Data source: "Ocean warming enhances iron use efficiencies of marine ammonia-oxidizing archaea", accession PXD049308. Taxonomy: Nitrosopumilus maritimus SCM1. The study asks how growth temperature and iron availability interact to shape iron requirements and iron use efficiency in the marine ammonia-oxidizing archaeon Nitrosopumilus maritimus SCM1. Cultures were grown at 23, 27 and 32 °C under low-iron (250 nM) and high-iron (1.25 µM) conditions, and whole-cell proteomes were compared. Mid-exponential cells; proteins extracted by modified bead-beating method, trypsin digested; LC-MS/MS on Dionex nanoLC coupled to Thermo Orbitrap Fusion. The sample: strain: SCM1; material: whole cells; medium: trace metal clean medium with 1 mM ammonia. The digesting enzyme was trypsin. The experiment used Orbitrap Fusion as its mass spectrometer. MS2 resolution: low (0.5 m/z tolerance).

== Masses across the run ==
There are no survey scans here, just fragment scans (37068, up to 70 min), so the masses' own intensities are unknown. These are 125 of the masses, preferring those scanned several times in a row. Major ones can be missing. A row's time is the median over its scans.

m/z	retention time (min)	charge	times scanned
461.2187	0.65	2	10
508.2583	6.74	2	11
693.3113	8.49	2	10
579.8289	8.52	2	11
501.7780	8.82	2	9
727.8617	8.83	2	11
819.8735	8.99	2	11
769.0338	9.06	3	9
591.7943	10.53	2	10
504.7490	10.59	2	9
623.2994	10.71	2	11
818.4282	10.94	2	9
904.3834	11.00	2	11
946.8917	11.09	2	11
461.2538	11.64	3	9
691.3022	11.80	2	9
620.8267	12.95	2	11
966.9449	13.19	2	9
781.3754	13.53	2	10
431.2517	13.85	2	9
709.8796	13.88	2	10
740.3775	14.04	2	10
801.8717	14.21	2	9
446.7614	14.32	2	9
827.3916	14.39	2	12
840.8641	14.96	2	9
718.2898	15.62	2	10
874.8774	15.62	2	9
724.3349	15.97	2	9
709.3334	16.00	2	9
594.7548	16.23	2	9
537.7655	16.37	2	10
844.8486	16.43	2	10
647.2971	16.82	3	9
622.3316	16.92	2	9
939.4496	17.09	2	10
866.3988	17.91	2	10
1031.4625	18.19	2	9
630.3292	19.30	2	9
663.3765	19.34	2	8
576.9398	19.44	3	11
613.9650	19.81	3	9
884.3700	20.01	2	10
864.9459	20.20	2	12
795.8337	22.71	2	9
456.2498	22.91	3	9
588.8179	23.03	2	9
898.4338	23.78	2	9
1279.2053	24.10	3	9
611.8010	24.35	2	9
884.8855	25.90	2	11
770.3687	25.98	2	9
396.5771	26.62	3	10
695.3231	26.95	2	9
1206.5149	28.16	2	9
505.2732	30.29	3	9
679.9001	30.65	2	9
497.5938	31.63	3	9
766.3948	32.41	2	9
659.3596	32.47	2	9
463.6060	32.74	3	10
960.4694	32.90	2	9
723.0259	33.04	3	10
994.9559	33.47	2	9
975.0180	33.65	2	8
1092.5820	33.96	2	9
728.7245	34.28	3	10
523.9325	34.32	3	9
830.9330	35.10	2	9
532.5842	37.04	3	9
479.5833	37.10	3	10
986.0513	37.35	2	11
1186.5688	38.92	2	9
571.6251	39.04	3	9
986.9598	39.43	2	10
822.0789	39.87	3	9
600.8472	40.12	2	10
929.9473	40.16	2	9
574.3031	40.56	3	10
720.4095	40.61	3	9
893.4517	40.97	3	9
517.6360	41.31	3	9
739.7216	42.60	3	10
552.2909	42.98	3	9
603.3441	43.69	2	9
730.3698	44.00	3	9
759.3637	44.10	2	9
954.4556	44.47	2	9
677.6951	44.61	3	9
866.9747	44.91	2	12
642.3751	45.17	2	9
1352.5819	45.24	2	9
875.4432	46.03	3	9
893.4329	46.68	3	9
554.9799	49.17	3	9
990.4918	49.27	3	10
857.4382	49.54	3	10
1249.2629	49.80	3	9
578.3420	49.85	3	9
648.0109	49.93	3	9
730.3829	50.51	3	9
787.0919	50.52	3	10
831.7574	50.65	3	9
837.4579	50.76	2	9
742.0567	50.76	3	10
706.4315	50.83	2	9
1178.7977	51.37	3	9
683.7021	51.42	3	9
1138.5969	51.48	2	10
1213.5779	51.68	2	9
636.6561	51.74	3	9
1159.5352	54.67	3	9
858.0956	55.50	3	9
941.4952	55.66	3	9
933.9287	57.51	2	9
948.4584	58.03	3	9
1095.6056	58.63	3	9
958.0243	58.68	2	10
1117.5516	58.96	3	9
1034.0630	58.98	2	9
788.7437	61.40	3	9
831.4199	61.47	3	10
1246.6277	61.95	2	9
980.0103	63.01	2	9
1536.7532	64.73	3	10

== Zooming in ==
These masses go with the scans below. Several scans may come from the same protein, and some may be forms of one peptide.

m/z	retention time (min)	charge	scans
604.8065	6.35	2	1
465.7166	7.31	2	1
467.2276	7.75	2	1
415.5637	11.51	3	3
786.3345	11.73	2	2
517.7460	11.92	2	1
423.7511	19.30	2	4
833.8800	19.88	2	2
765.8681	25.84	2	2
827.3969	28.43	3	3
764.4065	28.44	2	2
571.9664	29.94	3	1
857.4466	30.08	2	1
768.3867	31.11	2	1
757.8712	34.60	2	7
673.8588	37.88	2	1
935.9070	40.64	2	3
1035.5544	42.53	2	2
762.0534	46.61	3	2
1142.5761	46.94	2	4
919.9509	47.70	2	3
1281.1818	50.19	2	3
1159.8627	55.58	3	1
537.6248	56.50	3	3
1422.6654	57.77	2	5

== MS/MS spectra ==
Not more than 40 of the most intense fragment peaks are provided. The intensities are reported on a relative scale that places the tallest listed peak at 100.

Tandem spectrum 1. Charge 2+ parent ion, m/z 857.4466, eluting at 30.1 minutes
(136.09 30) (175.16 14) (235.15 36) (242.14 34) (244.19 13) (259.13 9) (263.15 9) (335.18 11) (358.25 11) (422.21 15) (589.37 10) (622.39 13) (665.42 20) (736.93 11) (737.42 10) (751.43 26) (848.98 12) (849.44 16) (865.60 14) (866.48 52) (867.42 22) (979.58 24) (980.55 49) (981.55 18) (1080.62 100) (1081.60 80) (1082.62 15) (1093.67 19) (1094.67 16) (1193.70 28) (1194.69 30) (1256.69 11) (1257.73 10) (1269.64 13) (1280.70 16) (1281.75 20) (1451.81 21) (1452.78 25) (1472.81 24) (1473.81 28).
Rank 1: LQTDYLDSLGLHNPK, 99%
From: Aldo/keto reductase (Nmar_0514, A9A1Z7)
Assigned peaks: 136.09 = immonium Y; 242.14 = b2; 244.19 = y2; 358.25 = y3; 665.42 = y6; 736.93 = y13(2+); 849.44 = b7; 865.60 = y8; 980.55 = y9; 981.55 = y9 M+1; 1093.67 = y10; 1094.67 = y10 M+1; 1256.69 = y11; 1257.73 = y11 M+1; 1452.78 = b13-H2O; 1472.81 = y13

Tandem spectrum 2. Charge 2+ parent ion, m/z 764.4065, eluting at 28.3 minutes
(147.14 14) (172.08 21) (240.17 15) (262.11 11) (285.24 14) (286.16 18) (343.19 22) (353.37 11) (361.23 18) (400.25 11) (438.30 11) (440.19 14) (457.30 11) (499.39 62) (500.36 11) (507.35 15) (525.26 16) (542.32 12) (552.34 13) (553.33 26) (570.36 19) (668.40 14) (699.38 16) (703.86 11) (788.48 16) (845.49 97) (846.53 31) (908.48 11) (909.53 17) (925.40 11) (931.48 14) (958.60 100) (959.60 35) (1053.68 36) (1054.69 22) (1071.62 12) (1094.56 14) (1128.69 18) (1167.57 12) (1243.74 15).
Rank 1: GNLDGIIGSSDPAAIK, 99%
From: Glycosyl transferase family 2 (Nmar_0444, A9A5E1)
Assigned peaks: 147.14 = y1; 172.08 = b2; 285.24 = b3; 400.25 = b4; 440.19 = b5-NH3; 457.30 = b5; 499.39 = y5; 500.36 = y5 M+1; 542.32 = a6; 552.34 = b6-H2O; 553.33 = b6-NH3; 570.36 = b6; 788.48 = y8; 845.49 = y9; 846.53 = y9 M+1; 958.60 = y10; 959.60 = y10 M+1; 1053.68 = y11-H2O; 1071.62 = y11; 1128.69 = y12; 1243.74 = y13

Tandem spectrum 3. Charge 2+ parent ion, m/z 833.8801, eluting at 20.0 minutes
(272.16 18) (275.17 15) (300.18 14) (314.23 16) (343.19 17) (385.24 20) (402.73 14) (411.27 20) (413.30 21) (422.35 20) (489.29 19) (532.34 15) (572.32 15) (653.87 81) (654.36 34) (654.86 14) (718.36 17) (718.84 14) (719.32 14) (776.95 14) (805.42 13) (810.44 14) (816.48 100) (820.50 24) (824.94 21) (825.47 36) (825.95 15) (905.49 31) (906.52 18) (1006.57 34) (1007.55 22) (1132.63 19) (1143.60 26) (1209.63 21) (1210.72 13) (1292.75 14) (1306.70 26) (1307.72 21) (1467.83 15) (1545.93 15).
Rank 1: DSSAYHTGMLDINSR, 90%
From: Glycosyl transferase family 2 (Nmar_0444, A9A5E1)
Assigned peaks: 272.16 = b3-H2O; 343.19 = b4-H2O; 489.29 = y4; 532.34 = b10(2+); 572.32 = y10(2+); 653.87 = y11(2+); 824.94 = precursor-H2O(2+); 905.49 = y8; 906.52 = y8 M+1; 1006.57 = y9; 1007.55 = y9 M+1; 1143.60 = y10; 1306.70 = y11; 1307.72 = y11 M+1

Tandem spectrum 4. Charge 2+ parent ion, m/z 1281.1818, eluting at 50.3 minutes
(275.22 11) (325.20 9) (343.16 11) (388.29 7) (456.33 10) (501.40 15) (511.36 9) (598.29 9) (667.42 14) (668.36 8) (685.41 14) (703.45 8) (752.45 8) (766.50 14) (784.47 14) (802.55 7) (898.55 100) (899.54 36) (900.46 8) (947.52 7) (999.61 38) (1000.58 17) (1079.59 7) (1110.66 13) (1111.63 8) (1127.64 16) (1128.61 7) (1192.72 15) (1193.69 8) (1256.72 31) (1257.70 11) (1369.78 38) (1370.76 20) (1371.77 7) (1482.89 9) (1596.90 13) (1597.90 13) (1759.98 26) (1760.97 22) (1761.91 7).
Rank 1: SVSSIQTVYNILEQTPGNELIQK, 99%
From: Aldo/keto reductase (Nmar_0514, A9A1Z7)
Assigned peaks: 275.22 = y2; 343.16 = b4-H2O; 388.29 = y3; 456.33 = b5-H2O; 501.40 = y4; 685.41 = b7-H2O; 703.45 = b7; 784.47 = b8-H2O or y7-NH3; 802.55 = b8; 898.55 = y8; 899.54 = y8 M+1; 947.52 = b9-H2O; 999.61 = y9; 1000.58 = y9 M+1; 1079.59 = b10; 1110.66 = y10-NH3; 1111.63 = y10-NH3 M+1; 1127.64 = y10; 1128.61 = y10 M+1; 1192.72 = b11; 1193.69 = b11 M+1; 1256.72 = y11; 1257.70 = y11 M+1; 1369.78 = y12; 1370.76 = y12 M+1; 1482.89 = y13; 1596.90 = y14; 1597.90 = y14 M+1; 1759.98 = y15; 1760.97 = b16; 1761.91 = b16 M+1

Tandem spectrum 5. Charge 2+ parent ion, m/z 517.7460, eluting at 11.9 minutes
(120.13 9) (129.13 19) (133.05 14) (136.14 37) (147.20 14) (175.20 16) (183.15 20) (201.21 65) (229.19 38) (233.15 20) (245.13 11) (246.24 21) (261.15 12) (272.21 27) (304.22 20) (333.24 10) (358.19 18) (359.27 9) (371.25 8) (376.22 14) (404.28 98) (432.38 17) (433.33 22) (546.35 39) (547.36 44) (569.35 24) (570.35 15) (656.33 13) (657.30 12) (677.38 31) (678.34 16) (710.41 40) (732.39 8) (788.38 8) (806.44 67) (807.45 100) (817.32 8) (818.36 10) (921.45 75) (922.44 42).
Rank 1: IDEMIEER, 99%
From: TENA/THI-4 domain protein (Nmar_0288, A9A400)
Assigned peaks: 175.20 = y1; 201.21 = a2; 229.19 = b2; 304.22 = y2; 358.19 = b3; 433.33 = y3; 546.35 = y4; 677.38 = y5; 678.34 = y5 M+1; 788.38 = y6-H2O; 806.44 = y6; 921.45 = y7; 922.44 = y7 M+1

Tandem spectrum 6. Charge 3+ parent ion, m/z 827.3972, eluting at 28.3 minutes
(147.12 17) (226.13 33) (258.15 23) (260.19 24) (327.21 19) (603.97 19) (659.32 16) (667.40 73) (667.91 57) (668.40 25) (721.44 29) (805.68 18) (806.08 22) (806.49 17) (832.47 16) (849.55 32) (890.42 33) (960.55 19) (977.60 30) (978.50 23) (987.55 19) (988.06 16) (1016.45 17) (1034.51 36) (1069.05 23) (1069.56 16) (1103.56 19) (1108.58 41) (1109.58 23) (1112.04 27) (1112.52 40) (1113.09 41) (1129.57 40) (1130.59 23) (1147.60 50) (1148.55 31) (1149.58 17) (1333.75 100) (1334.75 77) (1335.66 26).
Rank 1: SGLSYC(cam)GAHTIPQMQQNAEFIK, 90%
From: Inosine-5'-monophosphate dehydrogenase (guaB, A9A5Y7)
Assigned peaks: 147.12 = y1; 258.15 = b3; 260.19 = y2; 327.21 = b4-H2O; 667.40 = y11(2+); 721.44 = y6; 832.47 = y7-NH3; 849.55 = y7; 960.55 = y8-NH3; 977.60 = y8; 978.50 = y8 M+1; 1016.45 = b10-H2O; 1034.51 = b10; 1108.58 = y9; 1109.58 = y9 M+1; 1112.04 = y19(2+); 1129.57 = b11-H2O; 1130.59 = b11-H2O M+1; 1147.60 = b11; 1148.55 = b11 M+1; 1333.75 = y11; 1334.75 = y11 M+1

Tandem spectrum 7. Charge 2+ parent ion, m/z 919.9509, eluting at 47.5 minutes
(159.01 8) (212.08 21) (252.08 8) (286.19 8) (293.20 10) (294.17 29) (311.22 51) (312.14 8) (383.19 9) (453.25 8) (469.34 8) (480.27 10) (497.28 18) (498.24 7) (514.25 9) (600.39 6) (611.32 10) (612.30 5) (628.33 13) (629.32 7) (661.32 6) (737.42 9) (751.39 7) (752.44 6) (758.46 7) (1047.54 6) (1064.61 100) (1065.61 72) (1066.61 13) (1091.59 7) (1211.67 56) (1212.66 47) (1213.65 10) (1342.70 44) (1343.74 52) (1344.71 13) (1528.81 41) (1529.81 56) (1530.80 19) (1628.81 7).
Rank 1: NPVWMFPTESTNFLR, 90%
From: Glycosyl transferase family 2 (Nmar_0444, A9A5E1)
Assigned peaks: 159.01 = immonium W; 212.08 = b2; 293.20 = b3-H2O; 294.17 = b3-NH3; 311.22 = b3; 469.34 = a4; 480.27 = b4-NH3; 497.28 = b4; 498.24 = b4 M+1; 600.39 = a5; 611.32 = b5-NH3; 612.30 = b5-NH3 M+1; 628.33 = b5; 629.32 = b5 M+1; 737.42 = y6; 758.46 = b6-NH3; 1047.54 = y9-NH3; 1064.61 = y9; 1065.61 = y9 M+1; 1211.67 = y10; 1212.66 = y10 M+1; 1342.70 = y11; 1528.81 = y12

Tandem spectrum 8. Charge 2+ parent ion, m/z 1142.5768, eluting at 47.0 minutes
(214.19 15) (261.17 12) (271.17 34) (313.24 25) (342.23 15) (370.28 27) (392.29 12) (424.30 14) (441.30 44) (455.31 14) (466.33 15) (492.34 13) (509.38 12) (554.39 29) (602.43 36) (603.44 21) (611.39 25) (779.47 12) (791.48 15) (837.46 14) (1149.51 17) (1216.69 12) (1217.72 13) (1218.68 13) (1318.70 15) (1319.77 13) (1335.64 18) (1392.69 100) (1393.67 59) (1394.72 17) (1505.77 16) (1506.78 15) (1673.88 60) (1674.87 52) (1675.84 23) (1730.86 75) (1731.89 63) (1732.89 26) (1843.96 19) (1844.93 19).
Rank 1: AAQVALGPAIGWTQEGLEAMDR, 99%
From: Aldo/keto reductase (Nmar_0514, A9A1Z7)
Assigned peaks: 271.17 = b3; 342.23 = a4; 370.28 = b4; 424.30 = b5-NH3; 441.30 = b5; 492.34 = y4; 554.39 = b6; 611.39 = b7; 779.47 = b9; 791.48 = y7; 837.46 = y15(2+); 1149.51 = y10; 1318.70 = y11-NH3; 1319.77 = y11-NH3 M+1; 1335.64 = y11; 1392.69 = y12; 1393.67 = y12 M+1; 1505.77 = y13; 1506.78 = y13 M+1; 1673.88 = y15; 1674.87 = y15 M+1; 1730.86 = y16; 1731.89 = y16 M+1; 1843.96 = y17; 1844.93 = y17 M+1

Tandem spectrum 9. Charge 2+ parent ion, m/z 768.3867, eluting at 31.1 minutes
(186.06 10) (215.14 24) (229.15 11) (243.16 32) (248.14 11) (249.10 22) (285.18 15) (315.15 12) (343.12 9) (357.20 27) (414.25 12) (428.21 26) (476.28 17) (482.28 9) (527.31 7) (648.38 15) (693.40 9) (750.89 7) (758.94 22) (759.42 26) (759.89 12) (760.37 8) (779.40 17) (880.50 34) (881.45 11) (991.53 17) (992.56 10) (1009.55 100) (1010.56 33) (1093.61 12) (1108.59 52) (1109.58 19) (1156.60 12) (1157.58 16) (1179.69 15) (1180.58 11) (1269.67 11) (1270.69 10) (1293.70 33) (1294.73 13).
Rank 1: IENAVETMTASIEK, 99%
From: Glycosyl transferase family 2 (Nmar_0444, A9A5E1)
Assigned peaks: 215.14 = a2; 243.16 = b2; 357.20 = b3; 428.21 = b4; 476.28 = y4; 527.31 = b5; 648.38 = y6; 759.42 = precursor-H2O(2+); 779.40 = y7; 880.50 = y8; 881.45 = y8 M+1; 991.53 = y9-H2O; 992.56 = y9-H2O M+1; 1009.55 = y9; 1010.56 = y9 M+1; 1108.59 = y10; 1109.58 = y10 M+1; 1179.69 = y11; 1180.58 = y11 M+1; 1293.70 = y12; 1294.73 = y12 M+1

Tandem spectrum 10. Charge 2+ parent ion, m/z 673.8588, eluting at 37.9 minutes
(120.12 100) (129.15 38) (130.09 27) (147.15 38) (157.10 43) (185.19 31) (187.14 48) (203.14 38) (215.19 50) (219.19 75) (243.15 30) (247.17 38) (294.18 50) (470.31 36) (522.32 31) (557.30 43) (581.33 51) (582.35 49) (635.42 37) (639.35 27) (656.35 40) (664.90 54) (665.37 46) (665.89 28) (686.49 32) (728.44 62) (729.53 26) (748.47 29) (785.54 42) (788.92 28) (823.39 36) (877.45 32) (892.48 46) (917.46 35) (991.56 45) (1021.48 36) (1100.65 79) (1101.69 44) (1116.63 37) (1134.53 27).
Rank 1: QNLNELLNNFK, 99%
From: Uncharacterized protein (Nmar_1000, A9A3G4)
Assigned peaks: 120.12 = immonium F; 129.15 = y1-H2O; 147.15 = y1; 215.19 = a2; 243.15 = b2; 294.18 = y2; 470.31 = b4; 522.32 = y4; 581.33 = b5-H2O; 635.42 = y5; 664.90 = precursor-H2O(2+); 748.47 = y6; 877.45 = y7; 991.56 = y8

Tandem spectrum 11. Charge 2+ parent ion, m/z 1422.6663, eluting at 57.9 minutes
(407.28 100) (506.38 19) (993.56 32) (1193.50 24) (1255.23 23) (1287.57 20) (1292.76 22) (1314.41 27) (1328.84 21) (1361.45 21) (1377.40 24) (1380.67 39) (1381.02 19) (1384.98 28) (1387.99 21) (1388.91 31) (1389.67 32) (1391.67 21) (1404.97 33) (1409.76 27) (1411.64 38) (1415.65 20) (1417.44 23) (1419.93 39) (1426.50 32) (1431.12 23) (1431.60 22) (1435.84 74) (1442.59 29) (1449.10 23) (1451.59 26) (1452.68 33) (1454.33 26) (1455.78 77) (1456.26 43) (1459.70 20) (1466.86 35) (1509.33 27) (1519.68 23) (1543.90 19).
Rank 1: ETGSISLEDDLNDYVAEGVEAMVPYK, 60%
From: Inosine-5'-monophosphate dehydrogenase (guaB, A9A5Y7), if the peptide is right
Assigned peaks: 407.28 = y3; 506.38 = y4; 993.56 = y9; 1193.50 = y11; 1292.76 = y12; 1389.67 = b13; 1455.78 = y13

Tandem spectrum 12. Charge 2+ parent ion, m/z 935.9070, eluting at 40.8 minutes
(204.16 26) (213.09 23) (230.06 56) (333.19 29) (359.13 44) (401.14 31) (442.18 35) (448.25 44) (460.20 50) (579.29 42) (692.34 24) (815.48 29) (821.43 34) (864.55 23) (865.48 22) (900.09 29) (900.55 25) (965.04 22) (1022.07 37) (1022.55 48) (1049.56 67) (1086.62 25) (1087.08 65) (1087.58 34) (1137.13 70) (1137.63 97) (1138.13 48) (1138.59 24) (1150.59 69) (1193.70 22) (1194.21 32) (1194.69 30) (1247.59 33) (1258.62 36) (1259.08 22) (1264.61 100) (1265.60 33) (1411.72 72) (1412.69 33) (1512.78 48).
Rank 1: NDETFNTIDELMDEGK, 99%
From: Aldo/keto reductase (Nmar_0514, A9A1Z7)
Assigned peaks: 204.16 = y2; 213.09 = b2-NH3; 230.06 = b2; 333.19 = y3; 359.13 = b3; 442.18 = b4-H2O; 448.25 = y4; 460.20 = b4; 579.29 = y5; 692.34 = y6; 821.43 = y7; 1049.56 = y9; 1150.59 = y10; 1264.61 = y11; 1265.60 = y11 M+1; 1411.72 = y12; 1412.69 = y12 M+1; 1512.78 = y13

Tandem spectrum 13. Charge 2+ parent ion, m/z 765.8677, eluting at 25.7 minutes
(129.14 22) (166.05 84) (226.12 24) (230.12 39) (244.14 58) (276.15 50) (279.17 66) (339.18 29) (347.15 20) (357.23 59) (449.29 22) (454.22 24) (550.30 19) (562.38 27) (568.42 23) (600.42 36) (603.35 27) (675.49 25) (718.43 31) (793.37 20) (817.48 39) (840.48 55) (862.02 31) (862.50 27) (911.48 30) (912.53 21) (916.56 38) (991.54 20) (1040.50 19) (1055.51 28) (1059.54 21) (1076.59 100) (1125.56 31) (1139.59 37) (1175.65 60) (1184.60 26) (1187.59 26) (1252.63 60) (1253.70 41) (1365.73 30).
Rank 1: AGFAESQPHDVLLM(ox), 99%
From: Inosine-5'-monophosphate dehydrogenase (guaB, A9A5Y7)
Assigned peaks: 129.14 = b2; 166.05 = y1; 276.15 = b3; 279.17 = y2; 347.15 = b4; 840.48 = y7; 1040.50 = b10; 1055.51 = y9; 1139.59 = b11; 1184.60 = y10; 1252.63 = b12; 1253.70 = b12 M+1; 1365.73 = b13

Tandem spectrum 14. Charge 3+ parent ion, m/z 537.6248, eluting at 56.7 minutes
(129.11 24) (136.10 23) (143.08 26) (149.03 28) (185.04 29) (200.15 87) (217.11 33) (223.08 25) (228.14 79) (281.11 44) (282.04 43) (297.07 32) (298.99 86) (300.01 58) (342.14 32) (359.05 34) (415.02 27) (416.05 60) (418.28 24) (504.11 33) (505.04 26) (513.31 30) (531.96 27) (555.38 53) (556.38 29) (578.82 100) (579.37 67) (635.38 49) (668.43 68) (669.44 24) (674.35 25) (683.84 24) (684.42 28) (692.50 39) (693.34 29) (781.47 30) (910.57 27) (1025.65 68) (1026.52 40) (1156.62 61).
Rank 1: GGINLMDEILHLASK, 99%
From: Uncharacterized protein (Nmar_1000, A9A3G4)
Assigned peaks: 129.11 = y1-H2O; 200.15 = a3; 217.11 = y2-NH3; 228.14 = b3; 342.14 = b4; 416.05 = b8(2+); 418.28 = y4; 513.31 = y9(2+); 531.96 = precursor-H2O(3+); 555.38 = y5; 578.82 = y10(2+); 635.38 = y11(2+); 668.43 = y6; 669.44 = y6 M+1; 683.84 = y12-NH3(2+) or y12-H2O(2+); 692.50 = y12(2+); 781.47 = y7; 910.57 = y8; 1025.65 = y9; 1026.52 = y9 M+1; 1156.62 = y10

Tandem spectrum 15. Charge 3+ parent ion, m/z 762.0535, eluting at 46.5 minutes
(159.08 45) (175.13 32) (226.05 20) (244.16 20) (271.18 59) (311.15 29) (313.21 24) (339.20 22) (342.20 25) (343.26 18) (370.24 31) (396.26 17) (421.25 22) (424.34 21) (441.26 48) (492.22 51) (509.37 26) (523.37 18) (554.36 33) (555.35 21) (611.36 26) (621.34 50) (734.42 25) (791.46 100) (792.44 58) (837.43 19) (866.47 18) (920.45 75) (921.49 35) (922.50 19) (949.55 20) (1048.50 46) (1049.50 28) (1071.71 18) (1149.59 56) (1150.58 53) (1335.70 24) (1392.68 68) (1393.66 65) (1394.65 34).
The same neutral mass as scan 8, in a different charge state and at about the same time. The peaks in common include scan 8's b6, b7, y4, y7, y10, y11, y12 and y15(2+).
Rank 1: AAQVALGPAIGWTQEGLEAMDR, 99%
From: Aldo/keto reductase (Nmar_0514, A9A1Z7)
Assigned peaks: 159.08 = immonium W; 175.13 = y1; 271.18 = b3; 311.15 = y5(2+); 342.20 = a4; 370.24 = b4; 396.26 = y7(2+); 421.25 = y3; 424.34 = b5-NH3; 441.26 = b5; 492.22 = y4; 554.36 = b6; 611.36 = b7; 621.34 = y5; 734.42 = y6; 791.46 = y7; 792.44 = y7 M+1; 837.43 = y15(2+); 920.45 = y8; 921.49 = y8 M+1; 949.55 = b11; 1048.50 = y9; 1049.50 = y9 M+1; 1071.71 = y20(2+); 1149.59 = y10; 1335.70 = y11; 1392.68 = y12; 1393.66 = y12 M+1

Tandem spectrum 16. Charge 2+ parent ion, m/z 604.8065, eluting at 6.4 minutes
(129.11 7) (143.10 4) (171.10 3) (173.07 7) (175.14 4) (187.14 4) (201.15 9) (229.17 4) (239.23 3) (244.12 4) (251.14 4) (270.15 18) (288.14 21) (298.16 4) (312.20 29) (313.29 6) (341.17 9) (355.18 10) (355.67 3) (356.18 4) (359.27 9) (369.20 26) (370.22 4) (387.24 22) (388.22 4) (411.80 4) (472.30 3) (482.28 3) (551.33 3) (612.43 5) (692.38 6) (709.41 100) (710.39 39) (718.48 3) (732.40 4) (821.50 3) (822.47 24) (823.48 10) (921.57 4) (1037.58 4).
Rank 1: ADTVIPANDHR, 99%
From: Aldo/keto reductase (Nmar_0514, A9A1Z7)
Assigned peaks: 175.14 = y1; 187.14 = b2; 270.15 = b3-H2O; 288.14 = b3; 312.20 = y2; 355.18 = y6(2+); 359.27 = a4; 369.20 = b4-H2O; 387.24 = b4; 388.22 = b4 M+1; 411.80 = y7(2+); 472.30 = a5; 482.28 = b5-H2O; 612.43 = y5; 692.38 = y6-NH3; 709.41 = y6; 710.39 = y6 M+1; 822.47 = y7; 823.48 = y7 M+1; 921.57 = y8

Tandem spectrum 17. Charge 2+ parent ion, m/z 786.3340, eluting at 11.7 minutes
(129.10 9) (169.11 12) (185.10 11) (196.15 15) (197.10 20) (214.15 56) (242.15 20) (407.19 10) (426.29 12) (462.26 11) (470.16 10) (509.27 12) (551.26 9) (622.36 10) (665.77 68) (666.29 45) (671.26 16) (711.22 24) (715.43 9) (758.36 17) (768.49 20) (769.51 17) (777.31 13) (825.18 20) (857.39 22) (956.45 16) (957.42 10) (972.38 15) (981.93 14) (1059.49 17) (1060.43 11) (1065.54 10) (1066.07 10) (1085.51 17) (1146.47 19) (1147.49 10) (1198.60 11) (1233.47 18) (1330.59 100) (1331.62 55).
Rank 1: QIPSSSFNC(cam)DC(cam)TR, 99%
From: Uncharacterized protein (Nmar_1669, A9A1Q0)
Assigned peaks: 214.15 = a2; 242.15 = b2; 426.29 = b4; 551.26 = y4; 665.77 = y11(2+); 711.22 = y5; 777.31 = precursor-H2O(2+); 825.18 = y6; 972.38 = y7; 1059.49 = y8; 1060.43 = y8 M+1; 1146.47 = y9; 1147.49 = y9 M+1; 1233.47 = y10; 1330.59 = y11; 1331.62 = y11 M+1

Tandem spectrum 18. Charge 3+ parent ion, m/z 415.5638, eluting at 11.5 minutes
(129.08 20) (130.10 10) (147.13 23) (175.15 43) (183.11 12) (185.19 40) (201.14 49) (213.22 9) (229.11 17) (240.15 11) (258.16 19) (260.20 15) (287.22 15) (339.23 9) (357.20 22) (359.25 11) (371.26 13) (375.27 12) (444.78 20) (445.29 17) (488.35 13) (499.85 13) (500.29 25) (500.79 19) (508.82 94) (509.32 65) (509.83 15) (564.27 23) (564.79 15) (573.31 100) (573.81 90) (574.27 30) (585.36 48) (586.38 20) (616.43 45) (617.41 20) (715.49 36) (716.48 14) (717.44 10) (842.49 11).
Rank 1: VEQFRPIAER, 99%
From: Aldo/keto reductase (Nmar_0514, A9A1Z7)
Assigned peaks: 175.15 = y1; 201.14 = a2; 229.11 = b2; 287.22 = y2-NH3; 339.23 = b3-H2O; 357.20 = b3; 371.26 = y6(2+); 375.27 = y3; 444.78 = y7(2+); 488.35 = y4; 508.82 = y8(2+); 573.31 = y9(2+); 585.36 = y5; 586.38 = y5 M+1

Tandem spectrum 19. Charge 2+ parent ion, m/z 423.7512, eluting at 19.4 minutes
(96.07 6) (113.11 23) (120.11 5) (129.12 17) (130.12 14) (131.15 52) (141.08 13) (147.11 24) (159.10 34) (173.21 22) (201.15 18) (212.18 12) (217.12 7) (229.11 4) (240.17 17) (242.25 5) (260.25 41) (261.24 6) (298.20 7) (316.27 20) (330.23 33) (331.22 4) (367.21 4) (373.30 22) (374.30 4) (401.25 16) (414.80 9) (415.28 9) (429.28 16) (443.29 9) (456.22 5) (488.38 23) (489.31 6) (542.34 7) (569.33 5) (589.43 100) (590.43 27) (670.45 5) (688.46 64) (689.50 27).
Rank 1: GTVTDILK, 99%
From: Inosine-5'-monophosphate dehydrogenase (guaB, A9A5Y7)
Assigned peaks: 129.12 = y1-H2O; 131.15 = a2; 141.08 = b2-H2O; 147.11 = y1; 159.10 = b2; 240.17 = b3-H2O; 242.25 = y2-H2O; 260.25 = y2; 373.30 = y3; 374.30 = y3 M+1; 414.80 = precursor-H2O(2+); 456.22 = b5-H2O; 488.38 = y4; 489.31 = y4 M+1; 569.33 = b6-H2O; 589.43 = y5; 590.43 = y5 M+1; 670.45 = y6-H2O; 688.46 = y6; 689.50 = y6 M+1

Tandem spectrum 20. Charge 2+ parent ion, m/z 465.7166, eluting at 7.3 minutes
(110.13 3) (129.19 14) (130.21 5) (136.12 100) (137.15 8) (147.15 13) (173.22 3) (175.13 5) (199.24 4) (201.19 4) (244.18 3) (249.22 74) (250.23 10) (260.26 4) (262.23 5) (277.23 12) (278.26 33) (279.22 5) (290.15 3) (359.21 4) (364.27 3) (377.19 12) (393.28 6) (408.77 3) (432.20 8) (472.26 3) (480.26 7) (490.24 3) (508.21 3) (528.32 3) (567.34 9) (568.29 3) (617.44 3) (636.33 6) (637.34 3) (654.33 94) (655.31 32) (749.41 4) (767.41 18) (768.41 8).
Rank 1: YLSSSDMK, 99%
From: Aldo/keto reductase (Nmar_0514, A9A1Z7)
Assigned peaks: 129.19 = y1-H2O; 147.15 = y1; 249.22 = a2; 277.23 = b2; 278.26 = y2; 364.27 = b3; 393.28 = y3; 480.26 = y4; 567.34 = y5; 568.29 = y5 M+1; 654.33 = y6; 655.31 = y6 M+1; 749.41 = y7-H2O; 767.41 = y7; 768.41 = y7 M+1

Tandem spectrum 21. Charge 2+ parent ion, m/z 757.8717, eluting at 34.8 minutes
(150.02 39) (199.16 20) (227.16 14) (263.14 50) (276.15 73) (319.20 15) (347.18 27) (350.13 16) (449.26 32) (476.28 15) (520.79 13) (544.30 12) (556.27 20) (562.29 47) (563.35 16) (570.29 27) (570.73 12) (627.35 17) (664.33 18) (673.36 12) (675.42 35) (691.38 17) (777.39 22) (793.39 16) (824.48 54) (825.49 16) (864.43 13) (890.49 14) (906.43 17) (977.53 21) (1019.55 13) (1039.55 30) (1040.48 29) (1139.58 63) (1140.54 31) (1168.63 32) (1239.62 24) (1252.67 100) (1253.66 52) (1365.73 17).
Relative to scan 13, this peptide measures about 15.99 Da lighter. Shared peaks include scan 13's b3, b4, b10, b11, b12 and b13. Moved by the same mass: scan 13's y1 to 150.02, y2 to 263.14, y7 to 824.48, y9 to 1039.55, y10 to 1168.63.
Rank 1: AGFAESQPHDVLLM, 99%
From: Inosine-5'-monophosphate dehydrogenase (guaB, A9A5Y7)
Assigned peaks: 150.02 = y1; 263.14 = y2; 276.15 = b3; 319.20 = a4; 347.18 = b4; 476.28 = b5; 570.29 = b11(2+); 673.36 = b7-H2O; 691.38 = b7; 824.48 = y7; 825.49 = y7 M+1; 1039.55 = y9; 1040.48 = b10; 1139.58 = b11; 1140.54 = b11 M+1; 1168.63 = y10; 1239.62 = y11; 1252.67 = b12; 1253.66 = b12 M+1; 1365.73 = b13

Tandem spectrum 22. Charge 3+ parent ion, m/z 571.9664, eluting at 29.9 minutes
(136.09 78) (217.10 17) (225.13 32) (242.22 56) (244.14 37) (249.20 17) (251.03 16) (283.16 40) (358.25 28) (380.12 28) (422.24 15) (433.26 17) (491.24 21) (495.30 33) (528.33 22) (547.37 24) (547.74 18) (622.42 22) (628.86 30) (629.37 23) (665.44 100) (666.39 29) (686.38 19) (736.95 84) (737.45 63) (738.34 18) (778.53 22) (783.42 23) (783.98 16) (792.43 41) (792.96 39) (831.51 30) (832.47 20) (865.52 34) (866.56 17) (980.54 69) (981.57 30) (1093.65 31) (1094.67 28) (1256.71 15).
Same neutral mass as scan 1, at another charge and at about the same time. The peaks in common include scan 1's y2, y3, y6, y8, y9, y10, y11 and y13(2+).
Rank 1: LQTDYLDSLGLHNPK, 99%
From: Aldo/keto reductase (Nmar_0514, A9A1Z7)
Assigned peaks: 136.09 = immonium Y; 225.13 = b2-NH3; 242.22 = b2; 244.14 = y2; 358.25 = y3; 433.26 = y8(2+); 495.30 = y4; 547.37 = y10(2+); 628.86 = y11(2+); 665.44 = y6; 666.39 = y6 M+1; 686.38 = y12(2+); 736.95 = y13(2+); 778.53 = y7; 865.52 = y8; 866.56 = y8 M+1; 980.54 = y9; 981.57 = y9 M+1; 1093.65 = y10; 1256.71 = y11

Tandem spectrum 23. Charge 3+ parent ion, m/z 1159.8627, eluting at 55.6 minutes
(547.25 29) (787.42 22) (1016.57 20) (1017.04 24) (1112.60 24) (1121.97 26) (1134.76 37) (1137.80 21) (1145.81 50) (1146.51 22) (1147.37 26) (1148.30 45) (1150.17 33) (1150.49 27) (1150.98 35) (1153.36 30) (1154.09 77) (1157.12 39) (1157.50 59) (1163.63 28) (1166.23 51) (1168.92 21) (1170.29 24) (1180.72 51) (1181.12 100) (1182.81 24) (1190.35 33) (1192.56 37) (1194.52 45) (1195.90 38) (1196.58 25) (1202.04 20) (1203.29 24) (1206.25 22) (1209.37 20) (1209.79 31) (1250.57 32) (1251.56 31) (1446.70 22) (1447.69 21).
Rank 1: no reliable match

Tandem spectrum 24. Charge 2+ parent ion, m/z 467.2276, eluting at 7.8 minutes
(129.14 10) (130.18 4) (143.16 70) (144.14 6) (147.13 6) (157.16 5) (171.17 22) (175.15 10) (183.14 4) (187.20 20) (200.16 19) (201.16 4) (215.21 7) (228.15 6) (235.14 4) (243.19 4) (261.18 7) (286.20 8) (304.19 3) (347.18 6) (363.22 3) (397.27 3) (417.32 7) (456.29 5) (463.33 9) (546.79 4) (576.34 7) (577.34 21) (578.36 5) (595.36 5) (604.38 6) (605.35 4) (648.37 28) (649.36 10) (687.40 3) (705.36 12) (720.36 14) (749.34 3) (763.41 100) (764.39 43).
Rank 1: AVDAC(cam)LER, 99%
From: Aldo/keto reductase (Nmar_0514, A9A1Z7)
Assigned peaks: 143.16 = a2; 157.16 = y1-H2O; 171.17 = b2; 175.15 = y1; 286.20 = b3; 304.19 = y2; 417.32 = y3; 577.34 = y4; 578.36 = y4 M+1; 648.37 = y5; 649.36 = y5 M+1; 763.41 = y6; 764.39 = y6 M+1

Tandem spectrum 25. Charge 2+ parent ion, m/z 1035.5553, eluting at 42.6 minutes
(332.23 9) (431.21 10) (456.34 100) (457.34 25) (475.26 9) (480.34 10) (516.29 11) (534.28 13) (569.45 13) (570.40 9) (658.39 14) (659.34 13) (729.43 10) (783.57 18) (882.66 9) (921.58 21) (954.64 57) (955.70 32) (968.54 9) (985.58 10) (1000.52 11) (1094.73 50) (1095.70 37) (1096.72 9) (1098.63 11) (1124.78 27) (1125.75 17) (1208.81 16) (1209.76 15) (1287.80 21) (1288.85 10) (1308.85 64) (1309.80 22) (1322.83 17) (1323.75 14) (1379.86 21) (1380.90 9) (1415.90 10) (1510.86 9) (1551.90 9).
Rank 1: EVPSFMAPIIQQAPESVVK, 90%
From: TENA/THI-4 domain protein (Nmar_0288, A9A400)
Assigned peaks: 658.39 = y6; 729.43 = y7; 921.58 = y17(2+); 954.64 = b9-H2O; 955.70 = b9-H2O M+1; 968.54 = y9-NH3; 985.58 = y9; 1098.63 = y10; 1308.85 = y12; 1309.80 = y12 M+1; 1379.86 = y13; 1380.90 = y13 M+1; 1510.86 = y14

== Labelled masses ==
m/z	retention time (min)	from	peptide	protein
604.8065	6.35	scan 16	ADTVIPANDHR	Aldo/keto reductase (A9A1Z7)
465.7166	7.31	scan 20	YLSSSDMK	Aldo/keto reductase (A9A1Z7)
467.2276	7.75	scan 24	AVDAC(cam)LER	Aldo/keto reductase (A9A1Z7)
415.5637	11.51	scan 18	VEQFRPIAER	Aldo/keto reductase (A9A1Z7)
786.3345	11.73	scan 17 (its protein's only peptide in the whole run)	QIPSSSFNC(cam)DC(cam)TR	Uncharacterized protein (A9A1Q0) (rests on one peptide)
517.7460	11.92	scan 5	IDEMIEER	TENA/THI-4 domain protein (A9A400)
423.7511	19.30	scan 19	GTVTDILK	guaB
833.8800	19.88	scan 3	DSSAYHTGMLDINSR	Glycosyl transferase family 2 (A9A5E1)
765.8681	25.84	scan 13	AGFAESQPHDVLLM(ox)	guaB
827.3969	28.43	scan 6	SGLSYC(cam)GAHTIPQMQQNAEFIK	guaB
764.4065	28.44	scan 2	GNLDGIIGSSDPAAIK	Glycosyl transferase family 2 (A9A5E1)
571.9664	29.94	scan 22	LQTDYLDSLGLHNPK	Aldo/keto reductase (A9A1Z7)
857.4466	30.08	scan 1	LQTDYLDSLGLHNPK	Aldo/keto reductase (A9A1Z7)
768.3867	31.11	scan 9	IENAVETMTASIEK	Glycosyl transferase family 2 (A9A5E1)
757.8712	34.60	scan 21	AGFAESQPHDVLLM	guaB
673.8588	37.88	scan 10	QNLNELLNNFK	Uncharacterized protein (A9A3G4)
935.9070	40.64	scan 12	NDETFNTIDELMDEGK	Aldo/keto reductase (A9A1Z7)
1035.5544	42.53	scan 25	EVPSFMAPIIQQAPESVVK	TENA/THI-4 domain protein (A9A400)
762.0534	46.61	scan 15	AAQVALGPAIGWTQEGLEAMDR	Aldo/keto reductase (A9A1Z7)
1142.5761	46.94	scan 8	AAQVALGPAIGWTQEGLEAMDR	Aldo/keto reductase (A9A1Z7)
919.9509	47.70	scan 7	NPVWMFPTESTNFLR	Glycosyl transferase family 2 (A9A5E1)
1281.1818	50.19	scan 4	SVSSIQTVYNILEQTPGNELIQK	Aldo/keto reductase (A9A1Z7)
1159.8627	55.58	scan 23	no label	-
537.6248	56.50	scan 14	GGINLMDEILHLASK	Uncharacterized protein (A9A3G4)
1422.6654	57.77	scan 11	ETGSISLEDDLNDYVAEGVEAMVPYK (uncertain)	guaB, if the peptide is right

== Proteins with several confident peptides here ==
- Scans 1, 4, 8, 12, 15, 16, 18, 20, 22 and 24: 8 peptides of Aldo/keto reductase (Nmar_0514, A9A1Z7). These scans cover residues 111-133, 139-154, 157-178, 180-202, 227-237, 252-261 and 304-311 of its 332 residues.
- Scans 2, 3, 7 and 9: 4 peptides of Glycosyl transferase family 2 (Nmar_0444, A9A5E1). These scans cover residues 539-554, 585-613 and 620-634 of its 688 residues.
- Scans 5 and 25: 2 peptides of TENA/THI-4 domain protein (Nmar_0288, A9A400). These scans cover residues 43-50 and 84-102 of its 246 residues.
- Scans 6, 13, 19 and 21: 3 peptides of Inosine-5'-monophosphate dehydrogenase (guaB, A9A5Y7). These scans cover residues 423-430, 438-459 and 463-476 of its 476 residues. Scan 11 may belong here too.
- Scans 10 and 14: 2 peptides of Uncharacterized protein (Nmar_1000, A9A3G4). These scans cover residues 137-147 and 389-403 of its 436 residues.